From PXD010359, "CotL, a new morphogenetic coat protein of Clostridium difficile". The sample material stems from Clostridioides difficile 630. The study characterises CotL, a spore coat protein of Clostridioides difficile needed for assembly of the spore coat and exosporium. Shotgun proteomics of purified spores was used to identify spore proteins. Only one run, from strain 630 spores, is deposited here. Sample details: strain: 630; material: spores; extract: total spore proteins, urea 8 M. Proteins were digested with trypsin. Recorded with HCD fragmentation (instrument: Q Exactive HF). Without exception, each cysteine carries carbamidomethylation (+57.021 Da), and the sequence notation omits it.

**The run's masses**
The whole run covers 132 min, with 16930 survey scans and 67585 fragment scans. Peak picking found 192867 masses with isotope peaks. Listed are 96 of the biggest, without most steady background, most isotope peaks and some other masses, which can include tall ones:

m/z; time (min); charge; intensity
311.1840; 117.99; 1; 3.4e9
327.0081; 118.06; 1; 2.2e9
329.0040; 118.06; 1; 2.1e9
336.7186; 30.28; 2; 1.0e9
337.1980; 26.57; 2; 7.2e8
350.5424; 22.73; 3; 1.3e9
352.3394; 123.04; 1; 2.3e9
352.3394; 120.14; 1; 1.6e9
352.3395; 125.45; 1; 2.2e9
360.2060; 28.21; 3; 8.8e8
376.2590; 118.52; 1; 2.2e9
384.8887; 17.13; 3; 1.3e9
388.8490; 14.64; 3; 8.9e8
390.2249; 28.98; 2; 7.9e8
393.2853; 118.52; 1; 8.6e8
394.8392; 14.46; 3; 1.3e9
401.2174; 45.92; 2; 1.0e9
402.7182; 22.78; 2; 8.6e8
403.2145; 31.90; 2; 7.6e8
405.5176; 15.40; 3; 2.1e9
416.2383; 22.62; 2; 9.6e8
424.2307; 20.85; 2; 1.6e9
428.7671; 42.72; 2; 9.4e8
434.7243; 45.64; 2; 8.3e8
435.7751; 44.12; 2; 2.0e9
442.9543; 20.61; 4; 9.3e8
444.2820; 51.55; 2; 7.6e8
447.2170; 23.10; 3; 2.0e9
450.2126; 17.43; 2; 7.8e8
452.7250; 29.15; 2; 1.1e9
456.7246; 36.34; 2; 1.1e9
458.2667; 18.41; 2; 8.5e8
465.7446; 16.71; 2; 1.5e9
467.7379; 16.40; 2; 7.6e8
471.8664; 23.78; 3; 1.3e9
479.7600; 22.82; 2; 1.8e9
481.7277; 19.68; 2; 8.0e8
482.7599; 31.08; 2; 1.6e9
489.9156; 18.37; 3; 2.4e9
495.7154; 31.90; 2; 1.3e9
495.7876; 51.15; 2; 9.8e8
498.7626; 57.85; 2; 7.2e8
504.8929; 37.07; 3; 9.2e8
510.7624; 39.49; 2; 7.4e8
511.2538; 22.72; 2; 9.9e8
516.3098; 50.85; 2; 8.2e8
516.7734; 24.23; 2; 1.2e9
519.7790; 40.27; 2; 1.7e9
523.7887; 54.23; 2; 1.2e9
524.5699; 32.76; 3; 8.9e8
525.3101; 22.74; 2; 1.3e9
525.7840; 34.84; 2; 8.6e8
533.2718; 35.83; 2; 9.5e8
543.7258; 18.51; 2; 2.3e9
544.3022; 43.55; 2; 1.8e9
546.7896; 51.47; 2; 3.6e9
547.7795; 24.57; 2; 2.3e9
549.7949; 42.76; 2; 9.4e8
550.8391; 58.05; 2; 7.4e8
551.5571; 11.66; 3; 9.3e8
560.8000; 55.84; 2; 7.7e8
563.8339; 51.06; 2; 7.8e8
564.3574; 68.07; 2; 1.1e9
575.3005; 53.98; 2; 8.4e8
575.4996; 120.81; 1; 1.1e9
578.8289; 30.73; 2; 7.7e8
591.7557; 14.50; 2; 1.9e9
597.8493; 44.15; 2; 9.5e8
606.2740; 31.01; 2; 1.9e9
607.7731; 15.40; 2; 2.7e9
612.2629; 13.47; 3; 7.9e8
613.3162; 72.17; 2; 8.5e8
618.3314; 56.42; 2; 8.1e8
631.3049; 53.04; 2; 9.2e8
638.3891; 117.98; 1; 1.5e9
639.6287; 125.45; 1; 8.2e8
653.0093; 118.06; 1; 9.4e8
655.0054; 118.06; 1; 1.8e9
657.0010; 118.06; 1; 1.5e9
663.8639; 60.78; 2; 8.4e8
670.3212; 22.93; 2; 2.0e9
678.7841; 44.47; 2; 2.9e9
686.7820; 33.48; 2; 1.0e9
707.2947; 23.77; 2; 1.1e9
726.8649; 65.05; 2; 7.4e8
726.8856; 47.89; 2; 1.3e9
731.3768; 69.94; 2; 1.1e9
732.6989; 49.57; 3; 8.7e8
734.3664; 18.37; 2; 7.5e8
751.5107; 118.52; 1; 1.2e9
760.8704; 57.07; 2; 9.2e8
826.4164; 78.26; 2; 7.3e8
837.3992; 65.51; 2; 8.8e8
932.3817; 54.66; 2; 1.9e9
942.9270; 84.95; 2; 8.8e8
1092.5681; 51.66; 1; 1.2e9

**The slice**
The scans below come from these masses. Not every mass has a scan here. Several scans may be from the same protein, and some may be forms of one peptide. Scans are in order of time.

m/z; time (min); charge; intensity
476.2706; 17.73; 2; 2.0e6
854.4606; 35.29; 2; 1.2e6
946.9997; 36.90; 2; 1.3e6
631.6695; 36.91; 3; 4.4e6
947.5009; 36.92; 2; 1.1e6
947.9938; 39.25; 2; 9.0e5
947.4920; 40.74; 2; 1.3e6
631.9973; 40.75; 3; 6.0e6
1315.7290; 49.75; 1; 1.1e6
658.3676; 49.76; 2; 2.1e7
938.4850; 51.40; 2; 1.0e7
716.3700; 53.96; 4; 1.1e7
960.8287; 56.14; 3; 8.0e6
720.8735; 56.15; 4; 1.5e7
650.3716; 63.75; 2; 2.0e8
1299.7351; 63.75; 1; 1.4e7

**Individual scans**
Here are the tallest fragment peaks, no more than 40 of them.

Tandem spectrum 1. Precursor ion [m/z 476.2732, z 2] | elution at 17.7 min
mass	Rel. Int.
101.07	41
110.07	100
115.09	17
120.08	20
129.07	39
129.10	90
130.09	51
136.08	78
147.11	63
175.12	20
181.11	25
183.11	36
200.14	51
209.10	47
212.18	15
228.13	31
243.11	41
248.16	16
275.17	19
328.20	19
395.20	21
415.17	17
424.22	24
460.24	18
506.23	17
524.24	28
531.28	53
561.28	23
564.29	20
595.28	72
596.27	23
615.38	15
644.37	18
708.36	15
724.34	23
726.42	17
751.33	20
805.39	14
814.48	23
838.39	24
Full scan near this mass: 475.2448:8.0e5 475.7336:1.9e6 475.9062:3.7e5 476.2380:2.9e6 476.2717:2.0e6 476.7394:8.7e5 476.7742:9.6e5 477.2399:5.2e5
Assignments:
ion	m/z
Imm-Q	101.07
Imm-H	110.07
y1-H2O	129.10
y1-NH3	130.09
y1	147.11
a2	181.11
y2-H2O	200.14
b2	209.10
internal-GVA	228.13
y3	275.17
b6	564.29
y7	615.38
y8-NH3	726.42
y9	814.48
Peptide candidates:
  HAQGVALGAK - 0.99
Protein: L-threonine dehydratase catabolic TdcB (tdcB, Q182J9)

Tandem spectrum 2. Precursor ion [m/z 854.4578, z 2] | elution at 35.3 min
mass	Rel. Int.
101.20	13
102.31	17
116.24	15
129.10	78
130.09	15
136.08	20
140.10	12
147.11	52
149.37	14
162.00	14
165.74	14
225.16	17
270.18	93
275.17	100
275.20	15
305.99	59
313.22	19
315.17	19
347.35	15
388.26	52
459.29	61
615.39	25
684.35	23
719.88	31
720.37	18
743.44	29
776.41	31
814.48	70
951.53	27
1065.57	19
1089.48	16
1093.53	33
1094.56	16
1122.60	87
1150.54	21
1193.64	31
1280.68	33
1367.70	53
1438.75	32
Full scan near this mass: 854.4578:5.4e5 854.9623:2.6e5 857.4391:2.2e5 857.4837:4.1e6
Compared with scan 1, this peptide measures about 756.37 Da heavier. Recurring here: scan 1's y1, y3, y7 and y9.
Assignments:
ion	m/z
a2	129.10
y1-NH3	130.09
y1	147.11
b3	270.18
y3	275.17
y4	388.26
y5	459.29
y7	615.39
y15++	684.35
y16++	719.88
y8	743.44
y17++	776.41
y9	814.48
y10	951.53
y11	1065.57
b12	1093.53
y12	1122.60
b13	1150.54
y13	1193.64
y14	1280.68
y15	1367.70
y16	1438.75
Peptide candidates:
  GVIASSAGNHAQGVALGAK - 0.99
Protein: L-threonine dehydratase catabolic TdcB (tdcB, Q182J9)

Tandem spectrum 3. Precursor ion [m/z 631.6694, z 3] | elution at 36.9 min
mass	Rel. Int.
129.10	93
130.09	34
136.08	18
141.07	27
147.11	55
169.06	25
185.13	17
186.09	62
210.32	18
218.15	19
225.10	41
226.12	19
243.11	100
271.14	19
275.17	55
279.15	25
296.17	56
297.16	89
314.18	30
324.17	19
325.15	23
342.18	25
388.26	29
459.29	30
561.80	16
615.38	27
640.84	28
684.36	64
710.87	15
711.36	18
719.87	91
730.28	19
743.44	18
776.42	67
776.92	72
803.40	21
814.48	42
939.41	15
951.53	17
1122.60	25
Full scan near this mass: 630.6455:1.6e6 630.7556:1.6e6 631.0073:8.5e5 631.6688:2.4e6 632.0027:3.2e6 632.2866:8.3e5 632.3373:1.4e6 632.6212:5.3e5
Relative to scan 2, the neutral mass is about 185.09 Da heavier. The peaks in common include that scan's y7, y8, y9, y10, y12, y15++, y16++ and y17++.
Assignments:
ion	m/z
y1-H2O	129.10
y1-NH3	130.09
y1	147.11
b2-NH3	169.06
internal-IA	185.13
b2	186.09
y2	218.15
b3-H2O	225.10
b3	243.11
internal-NGV	271.14
y3	275.17
a4	314.18
b4-H2O	324.17
b4-NH3	325.15
b4	342.18
y4	388.26
y5	459.29
y12++	561.80
y7	615.38
y14++	640.84
y15++	684.36
y16-H2O++	710.87
y16-NH3++	711.36
y16++	719.87
y8	743.44
y17++	776.42
y17++ isotope	776.92
y9	814.48
y10	951.53
y12	1122.60
Peptide candidates:
  ANGVIASSAGNHAQGVALGAK - 0.99
Protein: L-threonine dehydratase catabolic TdcB (tdcB, Q182J9)

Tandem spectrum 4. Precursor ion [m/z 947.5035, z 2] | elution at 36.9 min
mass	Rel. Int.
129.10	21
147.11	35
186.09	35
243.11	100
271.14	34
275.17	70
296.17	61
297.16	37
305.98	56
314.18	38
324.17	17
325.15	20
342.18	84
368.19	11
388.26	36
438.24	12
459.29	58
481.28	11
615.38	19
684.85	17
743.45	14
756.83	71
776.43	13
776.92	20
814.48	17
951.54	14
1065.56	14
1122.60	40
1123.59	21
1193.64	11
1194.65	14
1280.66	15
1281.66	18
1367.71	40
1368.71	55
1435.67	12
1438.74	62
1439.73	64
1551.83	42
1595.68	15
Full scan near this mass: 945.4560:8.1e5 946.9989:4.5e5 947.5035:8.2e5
Assignments:
ion	m/z
y1-H2O	129.10
y1	147.11
b2	186.09
b3	243.11
internal-NGV	271.14
y3	275.17
a4	314.18
b4-H2O	324.17
b4-NH3	325.15
b4	342.18
y4	388.26
b5-NH3	438.24
y5	459.29
y7	615.38
y8	743.45
y9	814.48
y10	951.54
y12	1122.60
y13	1193.64
y13 isotope	1194.65
y14	1280.66
y14 isotope	1281.66
y15	1367.71
y15 isotope	1368.71
y16	1438.74
y16 isotope	1439.73
y17	1551.83
Peptide candidates:
  ANGVIASSAGNHAQGVALGAK at M+1 - 0.98
Protein: L-threonine dehydratase catabolic TdcB (tdcB, Q182J9)

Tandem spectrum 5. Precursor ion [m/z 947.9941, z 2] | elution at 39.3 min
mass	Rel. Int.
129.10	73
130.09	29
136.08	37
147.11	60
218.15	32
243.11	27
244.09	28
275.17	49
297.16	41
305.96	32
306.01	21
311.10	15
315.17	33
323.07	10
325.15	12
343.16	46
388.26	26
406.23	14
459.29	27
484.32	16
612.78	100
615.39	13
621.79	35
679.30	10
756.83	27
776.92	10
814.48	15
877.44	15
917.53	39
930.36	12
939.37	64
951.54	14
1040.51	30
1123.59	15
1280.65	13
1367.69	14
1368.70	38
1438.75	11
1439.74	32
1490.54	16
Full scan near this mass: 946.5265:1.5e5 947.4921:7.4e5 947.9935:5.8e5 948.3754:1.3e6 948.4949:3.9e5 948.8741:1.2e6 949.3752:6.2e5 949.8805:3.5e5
Assignments:
ion	m/z
y1-H2O	129.10
y1-NH3	130.09
y1	147.11
y2	218.15
internal-AGN	243.11
b3	244.09
y3	275.17
a4	315.17
b4-H2O	325.15
b4	343.16
y4	388.26
y5	459.29
y7	615.39
y9	814.48
y10	951.54
y14	1280.65
y15	1367.69
y15 isotope	1368.70
y16	1438.75
Peptide candidates:
  AN(deam)GVIASSAGNHAQGVALGAK at M+1 - 0.70
  ANGVIASSAGN(deam)HAQGVALGAK at M+1 - 0.20
Protein: L-threonine dehydratase catabolic TdcB (tdcB, Q182J9)

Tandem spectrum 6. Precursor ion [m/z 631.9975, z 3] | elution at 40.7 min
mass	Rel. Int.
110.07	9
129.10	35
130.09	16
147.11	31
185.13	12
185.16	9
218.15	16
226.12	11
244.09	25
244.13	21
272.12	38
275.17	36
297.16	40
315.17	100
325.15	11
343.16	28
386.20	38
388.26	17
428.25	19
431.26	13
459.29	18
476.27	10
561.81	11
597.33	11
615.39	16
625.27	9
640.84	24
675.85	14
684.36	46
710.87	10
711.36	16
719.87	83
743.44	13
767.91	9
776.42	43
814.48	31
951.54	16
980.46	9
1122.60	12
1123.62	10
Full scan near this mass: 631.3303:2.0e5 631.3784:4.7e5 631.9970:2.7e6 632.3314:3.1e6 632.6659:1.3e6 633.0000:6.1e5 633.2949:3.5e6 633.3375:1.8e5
Against scan 3, this peptide measures about 0.98 Da heavier. Shared peaks include scan 3's y9, y10, y12, y12++, y14++, y15++, y16++ and y17++. Shifted by that mass: scan 3's b3 to 244.09, b4 to 343.16.
Assignments:
ion	m/z
Imm-H	110.07
y1-H2O	129.10
y1-NH3	130.09
y1	147.11
internal-IA	185.13
y2	218.15
b3	244.09
internal-N(deam)GV	272.12
y3	275.17
a4	315.17
b4-H2O	325.15
b4	343.16
y4	388.26
y5	459.29
y10++	476.27
y12++	561.81
y7	615.39
y14++	640.84
y15-NH3++	675.85
y15++	684.36
y16-H2O++	710.87
y16-NH3++	711.36
y16++	719.87
y8	743.44
y17++	776.42
y9	814.48
y10	951.54
y12	1122.60
Peptide candidates:
  AN(deam)GVIASSAGNHAQGVALGAK - 0.98
Protein: L-threonine dehydratase catabolic TdcB (tdcB, Q182J9)

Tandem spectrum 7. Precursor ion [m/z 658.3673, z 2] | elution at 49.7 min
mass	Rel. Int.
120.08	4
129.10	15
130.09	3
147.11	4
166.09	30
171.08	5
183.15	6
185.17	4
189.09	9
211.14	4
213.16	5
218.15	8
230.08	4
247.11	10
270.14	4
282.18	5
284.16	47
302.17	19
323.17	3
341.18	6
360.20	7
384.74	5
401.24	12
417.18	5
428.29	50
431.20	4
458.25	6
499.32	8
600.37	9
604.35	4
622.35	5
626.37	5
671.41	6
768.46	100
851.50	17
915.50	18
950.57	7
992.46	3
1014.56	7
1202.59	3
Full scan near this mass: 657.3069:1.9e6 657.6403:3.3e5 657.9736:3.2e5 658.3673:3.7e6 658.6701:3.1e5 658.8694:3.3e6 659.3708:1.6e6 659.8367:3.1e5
Assignments:
ion	m/z
y1-H2O	129.10
y1-NH3	130.09
y1	147.11
b2-H2O	171.08
internal-PL-CO	183.15
internal-IV-CO	185.17
b2	189.09
internal-PL	211.14
internal-IV	213.16
y2	218.15
internal-VM(ox)	247.11
internal-PAT	270.14
internal-APL	282.18
b3-H2O	284.16
b3	302.17
internal-PATA	341.18
internal-IVM(ox)	360.20
y8++	384.74
b4	401.24
internal-M(ox)PAT	417.18
y4	428.29
y9++	458.25
y5	499.32
y6	600.37
precursor-CH4SO++	626.37
y7	671.41
y8	768.46
y9-CH4SO	851.50
y9	915.50
y10-CH4SO	950.57
y10	1014.56
Peptide candidates:
  STIVM(ox)PATAPLAK - 0.99
Protein: L-threonine dehydratase catabolic TdcB (tdcB, Q182J9)

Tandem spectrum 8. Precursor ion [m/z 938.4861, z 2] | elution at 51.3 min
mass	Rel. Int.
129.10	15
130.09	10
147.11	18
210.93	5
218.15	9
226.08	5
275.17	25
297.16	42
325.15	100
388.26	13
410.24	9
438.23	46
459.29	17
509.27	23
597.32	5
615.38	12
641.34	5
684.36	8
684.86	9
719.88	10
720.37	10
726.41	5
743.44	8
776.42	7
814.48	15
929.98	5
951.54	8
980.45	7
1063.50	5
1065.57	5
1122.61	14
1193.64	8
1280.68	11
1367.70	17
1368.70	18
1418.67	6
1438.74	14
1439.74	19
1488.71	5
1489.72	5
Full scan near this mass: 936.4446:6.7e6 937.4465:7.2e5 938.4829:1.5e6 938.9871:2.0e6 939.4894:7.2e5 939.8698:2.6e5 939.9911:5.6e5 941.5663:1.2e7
Compared with scan 3, the neutral mass is about 17.03 Da lighter. Recurring here: that scan's y7, y8, y9, y10, y12, y15++, y16++ and y17++. Moved by the same mass: that scan's b3 to 226.08, b4 to 325.15.
Assignments:
ion	m/z
y1-H2O	129.10
y1-NH3	130.09
y1	147.11
y2	218.15
b3	226.08
y3	275.17
a4	297.16
b4	325.15
y4	388.26
a5	410.24
b5	438.23
y5	459.29
b6	509.27
y13++	597.32
y7	615.38
y15++	684.36
y15++ isotope	684.86
y16++	719.88
y16++ isotope	720.37
y8-NH3	726.41
y8	743.44
y17++	776.42
y9	814.48
precursor-NH3++	929.98
y10	951.54
y11	1065.57
y12	1122.61
y13	1193.64
y14	1280.68
y15	1367.70
y15 isotope	1368.70
y16	1438.74
y16 isotope	1439.74
b17	1488.71
b17 isotope	1489.72
Peptide candidates:
  AN(-nh3)GVIASSAGNHAQGVALGAK - 0.70
Protein: L-threonine dehydratase catabolic TdcB (tdcB, Q182J9), if the peptide is right

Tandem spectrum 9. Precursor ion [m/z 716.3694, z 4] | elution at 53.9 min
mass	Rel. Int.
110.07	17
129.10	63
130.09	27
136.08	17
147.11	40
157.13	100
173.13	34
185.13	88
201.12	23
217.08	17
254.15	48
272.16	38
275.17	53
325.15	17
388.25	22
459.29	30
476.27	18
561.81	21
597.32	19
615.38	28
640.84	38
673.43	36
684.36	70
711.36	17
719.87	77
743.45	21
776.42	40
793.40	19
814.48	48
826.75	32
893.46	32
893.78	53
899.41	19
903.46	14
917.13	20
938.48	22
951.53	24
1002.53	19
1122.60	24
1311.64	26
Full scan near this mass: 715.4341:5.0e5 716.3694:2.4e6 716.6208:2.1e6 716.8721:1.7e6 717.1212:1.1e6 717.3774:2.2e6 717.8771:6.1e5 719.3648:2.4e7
Relative to scan 3, the neutral mass is about 969.46 Da heavier. The peaks in common include scan 3's y9, y10, y12, y12++, y14++, y15++, y16++ and y17++. Moved by the same mass: that scan's b4 to 1311.64 (b13 here).
Assignments:
ion	m/z
Imm-H	110.07
y1-H2O	129.10
y1-NH3	130.09
y1	147.11
a2	157.13
b2	185.13
y2-NH3	201.12
internal-TD	217.08
b3-H2O	254.15
b3	272.16
y3	275.17
internal-AN(-nh3)GV	325.15
y4	388.25
y5	459.29
y10++	476.27
y12++	561.81
y13++	597.32
y7	615.38
y14++	640.84
y15++	684.36
y16-NH3++	711.36
y16++	719.87
y8	743.45
y17++	776.42
y9	814.48
y26+++	826.75
y28+++	893.46
y29+++	917.13
y21++	938.48
y10	951.53
y22++	1002.53
y12	1122.60
b13	1311.64
Peptide candidates:
  IASLTDEEKAN(-nh3)GVIASSAGNHAQGVALGAK - 0.70
Protein: L-threonine dehydratase catabolic TdcB (tdcB, Q182J9), if the peptide is right

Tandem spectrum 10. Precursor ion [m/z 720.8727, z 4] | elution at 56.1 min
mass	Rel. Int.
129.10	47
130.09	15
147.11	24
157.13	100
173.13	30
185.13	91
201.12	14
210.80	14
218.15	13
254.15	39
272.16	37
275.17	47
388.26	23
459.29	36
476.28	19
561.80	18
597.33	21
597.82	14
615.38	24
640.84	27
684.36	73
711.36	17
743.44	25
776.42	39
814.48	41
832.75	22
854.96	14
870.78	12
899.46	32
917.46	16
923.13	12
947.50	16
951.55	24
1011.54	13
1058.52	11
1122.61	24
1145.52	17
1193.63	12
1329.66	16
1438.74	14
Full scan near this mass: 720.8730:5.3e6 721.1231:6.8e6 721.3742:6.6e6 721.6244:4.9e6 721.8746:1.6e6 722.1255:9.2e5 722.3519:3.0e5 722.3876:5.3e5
Against scan 6, the neutral mass is about 986.49 Da heavier. The peaks in common include that scan's y9, y10, y10++, y12, y12++, y14++, y15++ and y17++. Shifted by that mass: scan 6's b4 to 1329.66 (b13 here).
Assignments:
ion	m/z
y1-H2O	129.10
y1-NH3	130.09
y1	147.11
a2	157.13
b2	185.13
y2-NH3	201.12
y2	218.15
b3-H2O	254.15
b3	272.16
y3	275.17
y4	388.26
y5	459.29
y10++	476.28
y12++	561.80
y13++	597.33
y7	615.38
y14++	640.84
y15++	684.36
y16-NH3++	711.36
y8	743.44
y17++	776.42
y9	814.48
y26+++	832.75
y28+++	899.46
y29+++	923.13
y21++	947.50
y10	951.55
y22++	1011.54
y12	1122.61
y13	1193.63
b13	1329.66
y16	1438.74
Peptide candidates:
  IASLTDEEKAN(deam)GVIASSAGNHAQGVALGAK - 0.75
Protein: L-threonine dehydratase catabolic TdcB (tdcB, Q182J9), if the peptide is right

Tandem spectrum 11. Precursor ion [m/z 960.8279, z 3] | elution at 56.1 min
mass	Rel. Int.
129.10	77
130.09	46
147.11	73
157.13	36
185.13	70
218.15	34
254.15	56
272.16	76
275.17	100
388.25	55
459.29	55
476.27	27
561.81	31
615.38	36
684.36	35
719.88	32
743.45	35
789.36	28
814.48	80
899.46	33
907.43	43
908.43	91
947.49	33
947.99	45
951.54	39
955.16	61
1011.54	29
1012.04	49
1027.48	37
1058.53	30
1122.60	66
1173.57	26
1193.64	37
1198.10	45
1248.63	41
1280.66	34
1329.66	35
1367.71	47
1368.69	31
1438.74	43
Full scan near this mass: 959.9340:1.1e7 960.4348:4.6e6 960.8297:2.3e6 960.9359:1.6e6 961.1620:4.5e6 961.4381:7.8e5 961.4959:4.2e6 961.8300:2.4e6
Compared with scan 6, this peptide measures about 986.49 Da heavier. The peaks in common include scan 6's y8, y9, y10, y10++, y12, y12++, y15++ and y16++. Shifted by that mass: that scan's b4 to 1329.66 (b13 here).
Assignments:
ion	m/z
y1-H2O	129.10
y1-NH3	130.09
y1	147.11
a2	157.13
b2	185.13
y2	218.15
b3-H2O	254.15
b3	272.16
y3	275.17
y4	388.25
y5	459.29
y10++	476.27
y12++	561.81
y7	615.38
y15++	684.36
y16++	719.88
y8	743.45
y9	814.48
b19-H2O++	899.46
y21++	947.49
y21++ isotope	947.99
y10	951.54
precursor-NH3+++	955.16
y22++	1011.54
y22++ isotope	1012.04
b10	1058.53
y12	1122.60
b11	1173.57
y13	1193.64
y25++	1198.10
y26++	1248.63
y14	1280.66
b13	1329.66
y15	1367.71
y16	1438.74
Peptide candidates:
  IASLTDEEKAN(deam)GVIASSAGNHAQGVALGAK - 0.98
Protein: L-threonine dehydratase catabolic TdcB (tdcB, Q182J9)

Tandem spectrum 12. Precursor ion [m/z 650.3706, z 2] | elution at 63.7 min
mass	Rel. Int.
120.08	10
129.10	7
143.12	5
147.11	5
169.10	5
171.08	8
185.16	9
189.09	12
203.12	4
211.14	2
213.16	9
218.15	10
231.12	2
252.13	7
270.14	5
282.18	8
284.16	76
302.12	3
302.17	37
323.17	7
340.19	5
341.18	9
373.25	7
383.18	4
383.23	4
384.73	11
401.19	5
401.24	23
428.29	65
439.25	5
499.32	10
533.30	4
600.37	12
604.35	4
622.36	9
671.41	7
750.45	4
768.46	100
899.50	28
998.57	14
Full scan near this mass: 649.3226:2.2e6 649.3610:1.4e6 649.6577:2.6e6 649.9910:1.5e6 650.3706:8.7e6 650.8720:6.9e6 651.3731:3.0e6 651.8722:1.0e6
Relative to scan 7, the neutral mass is about 15.99 Da lighter. The peaks in common include scan 7's y1, y2, y4, y5, y6, y7, y8 and y8++. Shifted by that mass: scan 7's y9 to 899.50, y10 to 998.57.
Assignments:
ion	m/z
y1-H2O	129.10
y1	147.11
internal-PA	169.10
b2-H2O	171.08
internal-IV-CO	185.16
b2	189.09
internal-VM-CO	203.12
internal-PL	211.14
internal-IV	213.16
y2	218.15
internal-VM	231.12
internal-PAT-H2O	252.13
internal-PAT	270.14
internal-APL	282.18
b3-H2O	284.16
b3	302.17
internal-PATA	341.18
a4	373.25
b4-H2O	383.23
y8++	384.73
internal-MPAT	401.19
b4	401.24
y4	428.29
y5	499.32
y6	600.37
y7	671.41
y8-H2O	750.45
y8	768.46
y9	899.50
y10	998.57
Peptide candidates:
  STIVMPATAPLAK - 0.99
Protein: L-threonine dehydratase catabolic TdcB (tdcB, Q182J9)

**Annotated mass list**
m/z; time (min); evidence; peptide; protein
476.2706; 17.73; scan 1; HAQGVALGAK; tdcB
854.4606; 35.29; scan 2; GVIASSAGNHAQGVALGAK; tdcB
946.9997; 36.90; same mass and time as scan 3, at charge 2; ANGVIASSAGNHAQGVALGAK; tdcB
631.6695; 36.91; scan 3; ANGVIASSAGNHAQGVALGAK; tdcB
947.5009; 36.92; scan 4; ANGVIASSAGNHAQGVALGAK at M+1; tdcB
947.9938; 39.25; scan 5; AN(deam)GVIASSAGNHAQGVALGAK at M+1 (uncertain); tdcB
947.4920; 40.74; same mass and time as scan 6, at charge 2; AN(deam)GVIASSAGNHAQGVALGAK; tdcB
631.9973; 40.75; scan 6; AN(deam)GVIASSAGNHAQGVALGAK; tdcB
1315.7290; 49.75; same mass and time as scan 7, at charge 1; STIVM(ox)PATAPLAK; tdcB
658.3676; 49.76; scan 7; STIVM(ox)PATAPLAK; tdcB
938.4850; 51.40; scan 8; AN(-nh3)GVIASSAGNHAQGVALGAK (uncertain); tdcB, if the peptide is right
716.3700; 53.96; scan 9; IASLTDEEKAN(-nh3)GVIASSAGNHAQGVALGAK (uncertain); tdcB, if the peptide is right
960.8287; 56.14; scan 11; IASLTDEEKAN(deam)GVIASSAGNHAQGVALGAK; tdcB
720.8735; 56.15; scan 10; IASLTDEEKAN(deam)GVIASSAGNHAQGVALGAK (uncertain); tdcB, if the peptide is right
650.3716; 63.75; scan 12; STIVMPATAPLAK; tdcB
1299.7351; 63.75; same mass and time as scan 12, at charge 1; STIVMPATAPLAK; tdcB

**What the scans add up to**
- Scans 1, 2, 3, 4, 5, 6, 7, 11 and 12: 5 peptides of L-threonine dehydratase catabolic TdcB (tdcB, Q182J9). These scans cover residues 61-90 and 96-108 of its 405 residues. Scans 8, 9 and 10 may belong here too.